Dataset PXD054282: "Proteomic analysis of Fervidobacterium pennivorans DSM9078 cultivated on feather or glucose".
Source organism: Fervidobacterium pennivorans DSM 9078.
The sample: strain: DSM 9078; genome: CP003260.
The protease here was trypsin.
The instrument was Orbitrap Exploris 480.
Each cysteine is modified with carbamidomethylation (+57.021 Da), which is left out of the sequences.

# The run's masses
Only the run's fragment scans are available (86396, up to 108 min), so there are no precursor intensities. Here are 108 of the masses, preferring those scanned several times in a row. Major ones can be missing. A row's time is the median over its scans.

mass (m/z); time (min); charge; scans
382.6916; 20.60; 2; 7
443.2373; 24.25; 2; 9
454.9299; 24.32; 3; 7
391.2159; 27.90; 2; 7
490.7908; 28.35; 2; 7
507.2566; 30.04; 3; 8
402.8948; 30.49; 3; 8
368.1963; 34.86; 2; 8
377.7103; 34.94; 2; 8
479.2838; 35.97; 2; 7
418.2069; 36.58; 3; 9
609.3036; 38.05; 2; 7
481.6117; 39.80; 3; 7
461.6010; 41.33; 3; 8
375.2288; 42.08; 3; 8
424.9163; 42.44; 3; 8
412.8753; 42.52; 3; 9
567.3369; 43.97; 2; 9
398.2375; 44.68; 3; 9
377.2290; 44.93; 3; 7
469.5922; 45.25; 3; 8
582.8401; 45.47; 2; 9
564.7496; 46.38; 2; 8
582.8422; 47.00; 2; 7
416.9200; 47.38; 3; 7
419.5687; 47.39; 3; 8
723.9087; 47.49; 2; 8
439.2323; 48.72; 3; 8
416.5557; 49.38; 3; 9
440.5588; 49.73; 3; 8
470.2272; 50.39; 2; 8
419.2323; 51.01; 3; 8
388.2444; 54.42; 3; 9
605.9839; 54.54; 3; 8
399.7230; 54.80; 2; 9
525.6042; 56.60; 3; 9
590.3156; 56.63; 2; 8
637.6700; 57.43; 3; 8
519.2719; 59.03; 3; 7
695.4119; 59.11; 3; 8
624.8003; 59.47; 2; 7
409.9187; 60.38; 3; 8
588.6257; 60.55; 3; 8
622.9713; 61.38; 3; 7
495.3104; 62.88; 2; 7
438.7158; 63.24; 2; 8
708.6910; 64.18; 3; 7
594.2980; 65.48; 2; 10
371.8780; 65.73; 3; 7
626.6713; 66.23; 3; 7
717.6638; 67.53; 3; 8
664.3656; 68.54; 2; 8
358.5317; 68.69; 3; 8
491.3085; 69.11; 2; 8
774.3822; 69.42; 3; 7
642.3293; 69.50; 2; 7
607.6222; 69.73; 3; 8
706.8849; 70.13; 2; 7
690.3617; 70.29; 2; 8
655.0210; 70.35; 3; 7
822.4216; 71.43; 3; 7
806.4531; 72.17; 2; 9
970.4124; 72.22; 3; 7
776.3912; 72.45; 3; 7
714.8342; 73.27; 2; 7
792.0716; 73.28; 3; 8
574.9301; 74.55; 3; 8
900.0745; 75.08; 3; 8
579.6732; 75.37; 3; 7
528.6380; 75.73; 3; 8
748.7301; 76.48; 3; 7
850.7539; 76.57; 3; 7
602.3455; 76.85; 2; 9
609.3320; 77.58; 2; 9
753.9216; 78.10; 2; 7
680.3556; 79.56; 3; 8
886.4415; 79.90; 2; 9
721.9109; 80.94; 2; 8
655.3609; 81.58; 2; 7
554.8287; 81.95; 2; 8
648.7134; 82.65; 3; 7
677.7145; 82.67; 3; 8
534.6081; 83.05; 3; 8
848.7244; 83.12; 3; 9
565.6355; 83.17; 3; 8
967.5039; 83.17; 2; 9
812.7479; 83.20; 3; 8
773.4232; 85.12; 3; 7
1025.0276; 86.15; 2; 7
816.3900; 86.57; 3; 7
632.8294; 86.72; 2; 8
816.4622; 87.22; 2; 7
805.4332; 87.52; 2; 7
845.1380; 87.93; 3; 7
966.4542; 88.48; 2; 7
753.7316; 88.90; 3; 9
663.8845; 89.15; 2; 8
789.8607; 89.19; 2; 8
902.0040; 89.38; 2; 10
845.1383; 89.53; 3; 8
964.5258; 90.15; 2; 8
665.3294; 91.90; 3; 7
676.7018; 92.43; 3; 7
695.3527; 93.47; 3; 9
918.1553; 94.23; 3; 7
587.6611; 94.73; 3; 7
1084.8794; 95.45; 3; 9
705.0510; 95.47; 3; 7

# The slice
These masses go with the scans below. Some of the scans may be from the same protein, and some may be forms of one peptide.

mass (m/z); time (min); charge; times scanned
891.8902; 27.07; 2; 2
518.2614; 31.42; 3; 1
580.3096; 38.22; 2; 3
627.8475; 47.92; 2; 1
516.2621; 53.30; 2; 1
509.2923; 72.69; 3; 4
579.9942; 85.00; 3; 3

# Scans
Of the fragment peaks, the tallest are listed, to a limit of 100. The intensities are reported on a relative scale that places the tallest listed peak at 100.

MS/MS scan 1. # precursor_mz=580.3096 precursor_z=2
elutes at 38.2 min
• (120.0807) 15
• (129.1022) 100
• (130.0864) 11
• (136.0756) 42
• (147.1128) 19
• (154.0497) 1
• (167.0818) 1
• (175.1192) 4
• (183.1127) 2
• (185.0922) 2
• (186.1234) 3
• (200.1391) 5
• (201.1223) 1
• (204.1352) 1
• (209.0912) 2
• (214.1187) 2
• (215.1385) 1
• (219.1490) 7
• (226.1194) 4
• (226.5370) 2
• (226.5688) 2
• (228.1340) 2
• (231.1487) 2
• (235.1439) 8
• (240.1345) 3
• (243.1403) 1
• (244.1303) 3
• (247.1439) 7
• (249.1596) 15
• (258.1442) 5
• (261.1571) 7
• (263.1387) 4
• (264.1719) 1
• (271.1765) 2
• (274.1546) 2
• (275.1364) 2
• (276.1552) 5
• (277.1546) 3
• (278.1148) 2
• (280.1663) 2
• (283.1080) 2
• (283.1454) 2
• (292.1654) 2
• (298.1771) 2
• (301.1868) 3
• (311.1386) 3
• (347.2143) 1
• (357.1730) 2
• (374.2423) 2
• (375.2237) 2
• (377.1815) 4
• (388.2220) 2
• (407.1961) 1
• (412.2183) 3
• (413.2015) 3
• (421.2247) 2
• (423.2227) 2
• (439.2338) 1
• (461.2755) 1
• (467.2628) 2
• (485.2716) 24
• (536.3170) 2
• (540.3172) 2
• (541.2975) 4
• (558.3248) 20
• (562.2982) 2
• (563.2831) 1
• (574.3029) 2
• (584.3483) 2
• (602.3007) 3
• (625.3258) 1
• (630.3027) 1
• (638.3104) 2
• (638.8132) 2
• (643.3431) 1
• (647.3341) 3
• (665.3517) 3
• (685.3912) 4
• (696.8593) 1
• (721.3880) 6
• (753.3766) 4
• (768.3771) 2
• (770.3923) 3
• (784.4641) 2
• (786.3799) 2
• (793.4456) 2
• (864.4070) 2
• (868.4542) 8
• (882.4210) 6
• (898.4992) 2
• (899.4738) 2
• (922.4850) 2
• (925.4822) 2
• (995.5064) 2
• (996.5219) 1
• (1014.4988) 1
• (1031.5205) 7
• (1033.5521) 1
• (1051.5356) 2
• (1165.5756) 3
Identified fragments:
147.1128: y1 +K
261.1571: y2 +N
374.2423: y3 +L
461.2755: y4 +S
558.3248: y5 +P
721.3880: y6 +Y
868.4542: y7 +F
1031.5205: y8 +Y
292.1654: b2 +KY
439.2338: b3 +F
602.3007: b4 +Y
786.3799: b6 +PS
899.4738: b7 +L
129.1022: y1-H2O
130.0864: y1-NH3
244.1303: y2-NH3
540.3172: y5-H2O
541.2975: y5-NH3
1014.4988: y8-NH3
274.1546: b2-H2O
275.1364: b2-NH3
421.2247: b3-H2O
768.3771: b6-H2O
995.5064: b8-H2O
264.1719: a2
574.3029: a4
280.1663: int. PSL-H2O
298.1771: int. PSL
412.2183: int. PSLN
120.0807: Imm-F
136.0756: Imm-Y
Candidates, best first:
1. KYFYPSLNK (confidence 99%)
Protein: PLP-dependent enzyme possibly involved in cell wall biogenesis (Ferpe_1104, H9UCG5)
Probable second peptide in the scan: VYNVTVPPSGK (2+), giving y2 204.1352, b2 263.1387, b3 377.1815, y4 388.2220, y5 485.2716, y7 685.3912, y9 898.4992

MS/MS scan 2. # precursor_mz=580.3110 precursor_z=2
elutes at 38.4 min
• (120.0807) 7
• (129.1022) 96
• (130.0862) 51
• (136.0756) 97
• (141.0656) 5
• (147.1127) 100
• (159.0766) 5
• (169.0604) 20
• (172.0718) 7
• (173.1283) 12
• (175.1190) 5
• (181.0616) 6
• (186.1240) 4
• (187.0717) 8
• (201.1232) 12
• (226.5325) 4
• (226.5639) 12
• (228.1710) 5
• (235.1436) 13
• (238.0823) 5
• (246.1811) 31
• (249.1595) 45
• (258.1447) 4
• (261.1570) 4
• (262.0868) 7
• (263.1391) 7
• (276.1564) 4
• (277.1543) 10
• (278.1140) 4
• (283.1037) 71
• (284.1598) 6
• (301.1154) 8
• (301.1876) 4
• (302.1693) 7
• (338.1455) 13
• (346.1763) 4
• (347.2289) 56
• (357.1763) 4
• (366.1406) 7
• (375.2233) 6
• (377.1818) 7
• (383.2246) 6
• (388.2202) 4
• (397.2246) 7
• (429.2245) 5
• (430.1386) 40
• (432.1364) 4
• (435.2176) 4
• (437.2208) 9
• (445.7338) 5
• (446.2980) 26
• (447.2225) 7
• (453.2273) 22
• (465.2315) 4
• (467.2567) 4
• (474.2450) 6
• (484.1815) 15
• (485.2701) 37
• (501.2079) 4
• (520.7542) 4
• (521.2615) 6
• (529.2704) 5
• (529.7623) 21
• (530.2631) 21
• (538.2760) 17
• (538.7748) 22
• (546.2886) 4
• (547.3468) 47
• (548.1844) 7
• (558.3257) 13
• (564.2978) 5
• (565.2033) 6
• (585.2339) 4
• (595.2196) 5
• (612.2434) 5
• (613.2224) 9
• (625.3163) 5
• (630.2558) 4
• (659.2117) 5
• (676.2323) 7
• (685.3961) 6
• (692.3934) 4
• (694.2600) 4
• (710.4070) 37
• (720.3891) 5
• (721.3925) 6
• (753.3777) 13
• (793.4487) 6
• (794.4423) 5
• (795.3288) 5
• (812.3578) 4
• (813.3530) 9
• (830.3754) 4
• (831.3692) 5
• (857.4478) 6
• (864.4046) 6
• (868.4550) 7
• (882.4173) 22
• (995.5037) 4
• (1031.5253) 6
The same precursor as scan 1 and at about the same time. Recurring here: that scan's y1, y2, y5, y6, y7 and y8.
Identified fragments:
147.1127: y1 +K
261.1570: y2 +N
558.3257: y5 +PSL
721.3925: y6 +Y
868.4550: y7 +F
1031.5253: y8 +Y
129.1022: y1-H2O
130.0862: y1-NH3
995.5037: b8-H2O
120.0807: Imm-F
136.0756: Imm-Y
Candidates, best first:
1. KYFYPSLNK (confidence 98%)
Protein: PLP-dependent enzyme possibly involved in cell wall biogenesis (Ferpe_1104, H9UCG5)
Probable second peptide in the scan: EGNM[Oxidation]YTVTVK (2+), giving b2 187.0717, y2 246.1811, b3 301.1154, y3 347.2289, y4 446.2980, y5 547.3468, y6 710.4070, y7 857.4478

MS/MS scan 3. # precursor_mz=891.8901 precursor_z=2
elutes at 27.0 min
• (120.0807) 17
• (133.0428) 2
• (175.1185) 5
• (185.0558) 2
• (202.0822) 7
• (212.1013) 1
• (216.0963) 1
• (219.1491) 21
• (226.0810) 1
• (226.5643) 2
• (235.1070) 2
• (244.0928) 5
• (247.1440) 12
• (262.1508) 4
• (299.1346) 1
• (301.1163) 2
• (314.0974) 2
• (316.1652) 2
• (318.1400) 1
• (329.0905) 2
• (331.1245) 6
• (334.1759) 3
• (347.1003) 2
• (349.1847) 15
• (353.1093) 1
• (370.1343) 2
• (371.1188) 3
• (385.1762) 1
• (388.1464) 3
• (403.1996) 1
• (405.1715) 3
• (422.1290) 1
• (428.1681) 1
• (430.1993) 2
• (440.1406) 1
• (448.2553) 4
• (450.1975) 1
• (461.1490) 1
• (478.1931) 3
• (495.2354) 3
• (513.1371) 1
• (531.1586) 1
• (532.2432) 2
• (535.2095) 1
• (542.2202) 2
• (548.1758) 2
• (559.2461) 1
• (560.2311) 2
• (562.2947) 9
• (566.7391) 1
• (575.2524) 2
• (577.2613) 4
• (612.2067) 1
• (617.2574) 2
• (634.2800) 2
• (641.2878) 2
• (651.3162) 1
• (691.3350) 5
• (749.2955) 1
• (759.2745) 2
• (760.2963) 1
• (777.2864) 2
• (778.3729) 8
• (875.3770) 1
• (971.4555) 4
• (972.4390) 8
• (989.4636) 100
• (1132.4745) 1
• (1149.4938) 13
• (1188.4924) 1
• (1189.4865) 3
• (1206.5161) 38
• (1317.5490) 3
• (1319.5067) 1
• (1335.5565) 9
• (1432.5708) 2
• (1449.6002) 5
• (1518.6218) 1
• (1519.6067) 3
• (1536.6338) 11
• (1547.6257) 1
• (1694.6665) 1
Identified fragments:
175.1185: y1 +R
262.1508: y2 +S
349.1847: y3 +S
448.2553: y4 +V
562.2947: y5 +N
691.3350: y6 +E
778.3729: y7 +S
989.4636: y9 +PN
495.2354: y9^2
1149.4938: y10 +C
575.2524: y10^2
1206.5161: y11 +G
1335.5565: y12 +E
1449.6002: y13 +N
1536.6338: y14 +S
247.1440: b2 +VF
334.1759: b3 +S
577.2613: b5 +NE
634.2800: b6 +G
875.3770: y8-NH3
971.4555: y9-H2O
972.4390: y9-NH3
1132.4745: y10-NH3
566.7391: y10-NH3^2
1189.4865: y11-NH3
1317.5490: y12-H2O
1432.5708: y13-NH3
1518.6218: y14-H2O
1519.6067: y14-NH3
316.1652: b3-H2O
559.2461: b5-H2O
560.2311: b5-NH3
617.2574: b6-NH3
777.2864: b7-NH3
219.1491: a2
202.0822: int. SN
212.1013: int. PN
216.0963: int. NE-CO
226.0810: int. NE-H2O
235.1070: int. FS
244.0928: int. NE
299.1346: int. PNS
301.1163: int. NEG
329.0905: int. EGC-H2O
331.1245: int. SNE
347.1003: int. EGC
388.1464: int. SNEG
478.1931: int. FSNE
542.2202: int. PNSEN
641.2878: int. PNSENV
120.0807: Imm-F
133.0428: Imm-C(cam)
Candidates, best first:
1. VFSNEGCPNSENVSSR (confidence 99%)
Protein: PLP-dependent enzyme possibly involved in cell wall biogenesis (Ferpe_1104, H9UCG5)

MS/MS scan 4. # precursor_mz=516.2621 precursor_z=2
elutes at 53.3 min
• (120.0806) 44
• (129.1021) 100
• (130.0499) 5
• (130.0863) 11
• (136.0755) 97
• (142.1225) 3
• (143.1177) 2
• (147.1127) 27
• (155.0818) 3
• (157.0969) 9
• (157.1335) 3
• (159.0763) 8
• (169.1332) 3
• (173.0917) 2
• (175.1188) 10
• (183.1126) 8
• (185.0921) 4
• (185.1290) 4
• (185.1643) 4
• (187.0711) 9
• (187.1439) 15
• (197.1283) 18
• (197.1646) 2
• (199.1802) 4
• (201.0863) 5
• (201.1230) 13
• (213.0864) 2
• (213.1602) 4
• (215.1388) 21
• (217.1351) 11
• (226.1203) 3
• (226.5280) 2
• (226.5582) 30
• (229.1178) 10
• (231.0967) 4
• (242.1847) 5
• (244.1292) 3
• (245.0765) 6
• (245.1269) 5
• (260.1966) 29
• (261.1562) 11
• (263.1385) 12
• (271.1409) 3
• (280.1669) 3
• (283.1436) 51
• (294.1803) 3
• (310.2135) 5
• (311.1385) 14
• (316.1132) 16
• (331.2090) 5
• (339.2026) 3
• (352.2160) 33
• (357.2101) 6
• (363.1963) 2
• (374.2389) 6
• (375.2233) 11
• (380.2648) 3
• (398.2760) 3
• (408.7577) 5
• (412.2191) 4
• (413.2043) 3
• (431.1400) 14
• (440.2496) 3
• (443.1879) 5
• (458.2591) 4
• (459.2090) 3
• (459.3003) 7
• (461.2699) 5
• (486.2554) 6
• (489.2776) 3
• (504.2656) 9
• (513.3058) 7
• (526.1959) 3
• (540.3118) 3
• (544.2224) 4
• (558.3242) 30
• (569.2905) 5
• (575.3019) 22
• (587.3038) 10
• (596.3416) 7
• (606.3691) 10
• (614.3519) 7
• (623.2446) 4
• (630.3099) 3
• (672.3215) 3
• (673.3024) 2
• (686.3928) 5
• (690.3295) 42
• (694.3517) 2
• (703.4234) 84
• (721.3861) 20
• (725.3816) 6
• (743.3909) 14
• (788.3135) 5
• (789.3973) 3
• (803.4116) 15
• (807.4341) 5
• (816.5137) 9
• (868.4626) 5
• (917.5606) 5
Compared with scan 1, the neutral mass is about 128.10 Da lighter. The peaks in common include that scan's y1, y2, y3, y4, y5, y6 and y7. Moved by the same mass: scan 1's b3 to 311.1385 (b2 here).
Identified fragments:
147.1127: y1 +K
261.1562: y2 +N
374.2389: y3 +L
461.2699: y4 +S
558.3242: y5 +P
721.3861: y6 +Y
868.4626: y7 +F
311.1385: b2 +YF
129.1021: y1-H2O
130.0863: y1-NH3
244.1292: y2-NH3
357.2101: y3-NH3
540.3118: y5-H2O
283.1436: a2
412.2191: int. PSLN
120.0806: Imm-F
136.0755: Imm-Y
Candidates, best first:
1. YFYPSLNK (confidence 99%)
Protein: PLP-dependent enzyme possibly involved in cell wall biogenesis (Ferpe_1104, H9UCG5)
Probable second peptide in the scan: GVKLDTELDAEDLK (3+), giving b2 157.0969, y2 260.1966, y3 375.2233, b4 398.2760, y4 504.2656, b5 513.3058, y5 575.3019, b6 614.3519, y6 690.3295, b7 743.3909, y7 803.4116

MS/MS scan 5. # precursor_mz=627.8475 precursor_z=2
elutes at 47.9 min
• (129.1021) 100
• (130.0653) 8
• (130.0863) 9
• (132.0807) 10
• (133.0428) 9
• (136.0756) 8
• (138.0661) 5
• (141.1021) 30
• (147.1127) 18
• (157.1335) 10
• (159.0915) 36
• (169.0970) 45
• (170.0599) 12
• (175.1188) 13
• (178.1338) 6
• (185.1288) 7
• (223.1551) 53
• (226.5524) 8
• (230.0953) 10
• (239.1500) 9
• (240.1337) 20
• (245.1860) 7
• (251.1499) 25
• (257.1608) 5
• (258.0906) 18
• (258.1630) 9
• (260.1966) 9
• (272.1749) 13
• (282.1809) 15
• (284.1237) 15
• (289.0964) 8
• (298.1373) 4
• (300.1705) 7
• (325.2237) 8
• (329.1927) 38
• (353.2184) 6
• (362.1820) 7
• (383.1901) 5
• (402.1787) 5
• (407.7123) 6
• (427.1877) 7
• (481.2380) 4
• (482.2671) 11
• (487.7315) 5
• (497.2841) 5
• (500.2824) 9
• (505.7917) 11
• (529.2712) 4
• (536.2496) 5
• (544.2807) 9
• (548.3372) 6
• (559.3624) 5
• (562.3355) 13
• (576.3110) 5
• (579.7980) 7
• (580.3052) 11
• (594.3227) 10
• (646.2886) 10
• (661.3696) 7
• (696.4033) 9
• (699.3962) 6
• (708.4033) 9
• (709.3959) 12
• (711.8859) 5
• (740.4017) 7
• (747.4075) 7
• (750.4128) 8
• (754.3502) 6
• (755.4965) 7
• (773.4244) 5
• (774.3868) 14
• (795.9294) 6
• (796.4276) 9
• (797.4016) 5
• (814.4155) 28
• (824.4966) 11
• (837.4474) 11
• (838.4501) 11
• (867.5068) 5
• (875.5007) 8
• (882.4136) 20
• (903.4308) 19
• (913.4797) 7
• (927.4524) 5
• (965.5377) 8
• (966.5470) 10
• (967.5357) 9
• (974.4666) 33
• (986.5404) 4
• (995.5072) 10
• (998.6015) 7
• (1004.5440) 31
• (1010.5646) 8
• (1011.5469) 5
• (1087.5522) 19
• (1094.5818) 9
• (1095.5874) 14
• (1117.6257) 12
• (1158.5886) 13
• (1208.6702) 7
Identified fragments:
147.1127: y1 +K
260.1966: y2 +I
661.3696: y5 +CQI
875.5007: y7 +TI
1004.5440: y8 +E
1117.6257: y9 +I
251.1499: b2 +HI
481.2380: b4 +ET
594.3227: b5 +I
754.3502: b6 +C
882.4136: b7 +Q
129.1021: y1-H2O
130.0863: y1-NH3
986.5404: y8-H2O
362.1820: b3-H2O
576.3110: b5-H2O
223.1551: a2
133.0428: Imm-C(cam)
Candidates, best first:
1. HIETICQIIK (confidence 99%)
Protein: PLP-dependent enzyme possibly involved in cell wall biogenesis (Ferpe_1104, H9UCG5)

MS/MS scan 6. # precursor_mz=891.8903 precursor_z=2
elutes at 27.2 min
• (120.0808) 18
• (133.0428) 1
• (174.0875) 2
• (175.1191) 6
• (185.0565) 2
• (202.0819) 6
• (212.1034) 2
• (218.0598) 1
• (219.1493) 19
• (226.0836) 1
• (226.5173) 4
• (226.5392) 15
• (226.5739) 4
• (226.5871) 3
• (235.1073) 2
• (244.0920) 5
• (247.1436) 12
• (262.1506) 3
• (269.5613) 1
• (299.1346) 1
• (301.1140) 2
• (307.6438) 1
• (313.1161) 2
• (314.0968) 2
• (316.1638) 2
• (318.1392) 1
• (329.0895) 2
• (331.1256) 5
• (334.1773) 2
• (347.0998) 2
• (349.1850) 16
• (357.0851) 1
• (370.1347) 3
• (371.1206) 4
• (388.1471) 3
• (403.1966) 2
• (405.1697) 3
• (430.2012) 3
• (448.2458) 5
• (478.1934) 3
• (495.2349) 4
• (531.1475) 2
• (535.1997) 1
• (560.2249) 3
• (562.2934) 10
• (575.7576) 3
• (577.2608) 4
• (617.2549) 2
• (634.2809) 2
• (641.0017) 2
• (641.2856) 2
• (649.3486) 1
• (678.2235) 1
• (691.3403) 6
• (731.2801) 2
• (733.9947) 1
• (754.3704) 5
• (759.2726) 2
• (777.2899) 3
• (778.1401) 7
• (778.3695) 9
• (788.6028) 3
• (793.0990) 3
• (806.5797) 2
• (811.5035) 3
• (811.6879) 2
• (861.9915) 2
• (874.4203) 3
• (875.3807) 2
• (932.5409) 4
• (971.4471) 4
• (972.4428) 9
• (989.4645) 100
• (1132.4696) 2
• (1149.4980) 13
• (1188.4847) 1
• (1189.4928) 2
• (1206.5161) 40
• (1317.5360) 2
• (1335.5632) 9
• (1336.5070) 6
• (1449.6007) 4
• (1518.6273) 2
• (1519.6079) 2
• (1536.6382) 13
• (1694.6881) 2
Same precursor as scan 3 and at about the same time. The peaks in common include scan 3's y7, y9, y9^2, y10, y11, y12, y13 and y14.
Identified fragments:
175.1191: y1 +R
262.1506: y2 +S
349.1850: y3 +S
448.2458: y4 +V
562.2934: y5 +N
691.3403: y6 +E
778.3695: y7 +S
989.4645: y9 +PN
495.2349: y9^2
1149.4980: y10 +C
1206.5161: y11 +G
1335.5632: y12 +E
1449.6007: y13 +N
1536.6382: y14 +S
247.1436: b2 +VF
334.1773: b3 +S
577.2608: b5 +NE
634.2809: b6 +G
875.3807: y8-NH3
971.4471: y9-H2O
972.4428: y9-NH3
1132.4696: y10-NH3
1189.4928: y11-NH3
1518.6273: y14-H2O
1519.6079: y14-NH3
316.1638: b3-H2O
617.2549: b6-NH3
777.2899: b7-NH3
219.1493: a2
174.0875: int. SN-CO
202.0819: int. SN
212.1034: int. PN
218.0598: int. GC
226.0836: int. NE-H2O
235.1073: int. FS
244.0920: int. NE
299.1346: int. PNS
301.1140: int. NEG
313.1161: int. SNE-H2O
329.0895: int. EGC-H2O
331.1256: int. SNE
347.0998: int. EGC
388.1471: int. SNEG
478.1934: int. FSNE
641.2856: int. PNSENV
120.0808: Imm-F
133.0428: Imm-C(cam)
Candidates, best first:
1. VFSNEGCPNSENVSSR (confidence 99%)
Protein: PLP-dependent enzyme possibly involved in cell wall biogenesis (Ferpe_1104, H9UCG5)

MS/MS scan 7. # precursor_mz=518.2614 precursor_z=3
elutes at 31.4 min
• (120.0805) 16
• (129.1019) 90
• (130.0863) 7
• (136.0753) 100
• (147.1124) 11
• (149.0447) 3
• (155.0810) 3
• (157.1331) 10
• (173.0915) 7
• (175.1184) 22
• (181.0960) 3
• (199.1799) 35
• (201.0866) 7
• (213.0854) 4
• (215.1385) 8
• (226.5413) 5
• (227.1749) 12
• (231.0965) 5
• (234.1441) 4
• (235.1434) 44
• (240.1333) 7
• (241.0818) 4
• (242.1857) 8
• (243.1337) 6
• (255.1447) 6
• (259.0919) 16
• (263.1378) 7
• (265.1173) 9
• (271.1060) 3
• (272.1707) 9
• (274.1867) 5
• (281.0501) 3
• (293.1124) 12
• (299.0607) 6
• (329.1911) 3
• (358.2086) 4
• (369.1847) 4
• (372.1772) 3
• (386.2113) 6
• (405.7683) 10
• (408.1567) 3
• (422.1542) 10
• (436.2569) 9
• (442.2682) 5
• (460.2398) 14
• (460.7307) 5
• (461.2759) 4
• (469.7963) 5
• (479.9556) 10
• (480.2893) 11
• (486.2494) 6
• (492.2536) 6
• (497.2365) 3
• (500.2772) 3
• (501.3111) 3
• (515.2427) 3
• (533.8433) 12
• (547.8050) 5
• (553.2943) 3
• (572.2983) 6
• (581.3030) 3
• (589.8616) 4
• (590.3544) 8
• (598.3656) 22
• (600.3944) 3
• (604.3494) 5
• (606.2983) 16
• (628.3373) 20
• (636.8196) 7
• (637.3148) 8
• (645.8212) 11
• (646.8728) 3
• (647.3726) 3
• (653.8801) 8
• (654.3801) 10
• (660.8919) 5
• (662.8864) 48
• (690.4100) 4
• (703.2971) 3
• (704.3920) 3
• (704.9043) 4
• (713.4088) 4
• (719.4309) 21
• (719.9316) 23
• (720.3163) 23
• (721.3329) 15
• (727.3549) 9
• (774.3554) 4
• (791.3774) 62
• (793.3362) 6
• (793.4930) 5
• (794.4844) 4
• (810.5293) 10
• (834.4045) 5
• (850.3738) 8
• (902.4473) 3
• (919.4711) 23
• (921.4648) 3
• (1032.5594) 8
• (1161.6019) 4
Identified fragments:
175.1184: y1 +R
272.1707: y2 +P
386.2113: y3 +N
606.2983: y5 +GY
791.3774: y7 +AN
919.4711: y8 +K
460.2398: y8^2
1032.5594: y9 +L
1161.6019: y10 +E
581.3030: y10^2
645.8212: y11^2 +E
727.3549: y12^2 +Y
263.1378: b2 +VY
255.1447: y2-NH3
369.1847: y3-NH3
774.3554: y7-NH3
902.4473: y8-NH3
572.2983: y10-H2O^2
636.8196: y11-H2O^2
637.3148: y11-NH3^2
235.1434: a2
372.1772: int. EEL
422.1542: int. YEE
442.2682: int. ELKA
136.0753: Imm-Y
Candidates, best first:
1. VYEELKANGYNPR (confidence 99%)
Protein: PLP-dependent enzyme possibly involved in cell wall biogenesis (Ferpe_1104, H9UCG5)

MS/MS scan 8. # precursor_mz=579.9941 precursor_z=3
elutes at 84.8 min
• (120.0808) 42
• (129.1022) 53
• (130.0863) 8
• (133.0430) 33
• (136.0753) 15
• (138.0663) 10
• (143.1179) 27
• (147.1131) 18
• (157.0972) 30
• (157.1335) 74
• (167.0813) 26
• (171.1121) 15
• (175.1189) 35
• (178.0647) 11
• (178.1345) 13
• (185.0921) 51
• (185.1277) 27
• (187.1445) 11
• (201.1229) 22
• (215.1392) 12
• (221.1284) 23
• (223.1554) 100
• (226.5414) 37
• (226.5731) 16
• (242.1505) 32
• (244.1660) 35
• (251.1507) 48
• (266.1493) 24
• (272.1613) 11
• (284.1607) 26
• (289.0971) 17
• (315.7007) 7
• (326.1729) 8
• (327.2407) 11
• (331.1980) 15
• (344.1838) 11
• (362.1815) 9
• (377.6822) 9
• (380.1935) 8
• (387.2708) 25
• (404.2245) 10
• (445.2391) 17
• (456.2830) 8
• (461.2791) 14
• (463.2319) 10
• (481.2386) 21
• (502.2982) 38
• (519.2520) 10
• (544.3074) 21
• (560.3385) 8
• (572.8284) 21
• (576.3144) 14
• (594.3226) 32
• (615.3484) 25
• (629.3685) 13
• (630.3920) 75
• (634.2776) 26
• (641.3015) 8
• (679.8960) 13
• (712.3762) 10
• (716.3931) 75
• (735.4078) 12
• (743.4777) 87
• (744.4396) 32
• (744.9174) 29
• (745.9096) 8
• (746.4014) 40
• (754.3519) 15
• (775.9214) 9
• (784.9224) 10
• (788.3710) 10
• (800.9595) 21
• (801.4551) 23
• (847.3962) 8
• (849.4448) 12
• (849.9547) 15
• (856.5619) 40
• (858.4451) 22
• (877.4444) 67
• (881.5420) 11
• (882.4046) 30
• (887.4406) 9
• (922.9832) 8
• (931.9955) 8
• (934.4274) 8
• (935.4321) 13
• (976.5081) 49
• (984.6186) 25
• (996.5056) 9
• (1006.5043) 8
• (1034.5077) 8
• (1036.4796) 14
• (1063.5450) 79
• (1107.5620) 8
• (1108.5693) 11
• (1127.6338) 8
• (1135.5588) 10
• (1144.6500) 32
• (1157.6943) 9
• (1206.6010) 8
Relative to scan 5, this peptide measures about 483.28 Da heavier. Shared peaks include that scan's b2, b4, b5, b6 and b7. Moved by the same mass: that scan's y1 to 630.3920 (y5 here), y2 to 743.4777 (y6 here), y5 to 1144.6500 (y9 here).
Identified fragments:
175.1189: y1 +R
387.2708: y3 +VI
502.2982: y4 +D
630.3920: y5 +K
315.7007: y5^2
743.4777: y6 +I
856.5619: y7 +I
984.6186: y8 +Q
1144.6500: y9 +C
572.8284: y9^2
629.3685: y10^2 +I
679.8960: y11^2 +T
800.9595: y13^2 +IE
251.1507: b2 +HI
380.1935: b3 +E
481.2386: b4 +T
594.3226: b5 +I
754.3519: b6 +C
377.6822: b6^2
882.4046: b7 +Q
1108.5693: b9 +II
1127.6338: y9-NH3
735.4078: y12-H2O^2
362.1815: b3-H2O
463.2319: b4-H2O
576.3144: b5-H2O
223.1554: a2
326.1729: int. IET-H2O
344.1838: int. IET
456.2830: int. IKDV
133.0430: Imm-C(cam)
801.4551: y13^2 M+1
Candidates, best first:
1. HIETICQIIKDVIR (confidence 99%)
Protein: PLP-dependent enzyme possibly involved in cell wall biogenesis (Ferpe_1104, H9UCG5)

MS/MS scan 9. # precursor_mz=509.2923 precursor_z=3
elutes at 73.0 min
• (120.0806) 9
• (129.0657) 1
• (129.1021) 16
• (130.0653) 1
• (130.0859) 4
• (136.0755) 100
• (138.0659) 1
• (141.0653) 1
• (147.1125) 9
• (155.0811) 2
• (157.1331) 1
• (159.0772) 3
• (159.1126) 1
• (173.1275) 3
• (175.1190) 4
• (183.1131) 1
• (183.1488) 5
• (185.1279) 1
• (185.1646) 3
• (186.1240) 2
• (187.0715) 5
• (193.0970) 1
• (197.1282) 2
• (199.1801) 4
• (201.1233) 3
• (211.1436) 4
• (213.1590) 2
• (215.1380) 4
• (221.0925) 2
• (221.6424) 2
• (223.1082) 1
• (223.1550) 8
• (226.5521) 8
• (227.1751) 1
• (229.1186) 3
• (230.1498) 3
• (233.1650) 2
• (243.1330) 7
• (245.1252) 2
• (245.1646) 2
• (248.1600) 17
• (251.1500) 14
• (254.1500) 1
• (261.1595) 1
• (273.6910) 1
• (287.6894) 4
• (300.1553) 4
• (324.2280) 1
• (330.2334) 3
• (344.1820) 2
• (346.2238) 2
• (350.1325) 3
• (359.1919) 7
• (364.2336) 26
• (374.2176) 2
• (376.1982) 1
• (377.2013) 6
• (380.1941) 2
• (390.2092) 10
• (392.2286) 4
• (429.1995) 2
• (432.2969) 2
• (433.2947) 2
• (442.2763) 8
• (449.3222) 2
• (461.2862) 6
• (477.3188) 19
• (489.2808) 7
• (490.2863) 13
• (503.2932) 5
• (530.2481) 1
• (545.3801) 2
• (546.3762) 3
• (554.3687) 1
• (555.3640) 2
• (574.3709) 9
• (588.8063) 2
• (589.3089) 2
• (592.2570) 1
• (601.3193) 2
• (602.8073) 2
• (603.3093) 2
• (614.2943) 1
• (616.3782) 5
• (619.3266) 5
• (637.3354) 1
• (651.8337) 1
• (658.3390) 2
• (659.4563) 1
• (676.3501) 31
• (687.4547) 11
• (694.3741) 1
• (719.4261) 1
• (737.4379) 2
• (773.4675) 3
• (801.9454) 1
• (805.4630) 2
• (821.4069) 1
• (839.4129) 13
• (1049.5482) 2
Identified fragments:
147.1125: y1 +K
248.1600: y2 +T
377.2013: y3 +E
490.2863: y4 +L
619.3266: y5 +E
676.3501: y6 +G
839.4129: y7 +Y
1049.5482: y9 +PL
227.1751: b2 +IL
364.2336: b3 +H
477.3188: b4 +L
574.3709: b5 +P
287.6894: b5^2
687.4547: b6 +L
129.1021: y1-H2O
130.0859: y1-NH3
230.1498: y2-H2O
359.1919: y3-H2O
601.3193: y5-H2O
658.3390: y6-H2O
821.4069: y7-H2O
346.2238: b3-H2O
199.1801: a2
449.3222: a4
546.3762: a5
659.4563: a6
503.2932: precursor-H2O^3
159.0772: int. GE-CO
183.1488: int. LP-CO
187.0715: int. GE
193.0970: int. YG-CO
211.1436: int. LP
215.1380: int. EL-CO
221.0925: int. YG
223.1550: int. LH-CO
243.1330: int. EL
251.1500: int. LH
300.1553: int. GEL
324.2280: int. LPL
344.1820: int. LET
350.1325: int. YGE
429.1995: int. GELE
461.2862: int. LHLP
136.0755: Imm-Y
Candidates, best first:
1. ILHLPLYGELETK (confidence 99%)
Protein: PLP-dependent enzyme possibly involved in cell wall biogenesis (Ferpe_1104, H9UCG5)

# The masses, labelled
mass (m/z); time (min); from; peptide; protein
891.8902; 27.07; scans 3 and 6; VFSNEGCPNSENVSSR; PLP-dependent enzyme possibly involved in cell wall biogenesis (H9UCG5)
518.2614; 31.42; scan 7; VYEELKANGYNPR; PLP-dependent enzyme possibly involved in cell wall biogenesis (H9UCG5)
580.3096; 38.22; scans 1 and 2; KYFYPSLNK; PLP-dependent enzyme possibly involved in cell wall biogenesis (H9UCG5)
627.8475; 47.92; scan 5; HIETICQIIK; PLP-dependent enzyme possibly involved in cell wall biogenesis (H9UCG5)
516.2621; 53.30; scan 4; YFYPSLNK; PLP-dependent enzyme possibly involved in cell wall biogenesis (H9UCG5)
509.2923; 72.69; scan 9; ILHLPLYGELETK; PLP-dependent enzyme possibly involved in cell wall biogenesis (H9UCG5)
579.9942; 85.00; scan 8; HIETICQIIKDVIR; PLP-dependent enzyme possibly involved in cell wall biogenesis (H9UCG5)

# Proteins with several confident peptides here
- Scans 1, 2, 3, 4, 5, 6, 7, 8 and 9: 7 peptides of PLP-dependent enzyme possibly involved in cell wall biogenesis (Ferpe_1104, H9UCG5). These scans cover residues 294-358 of its 360 residues.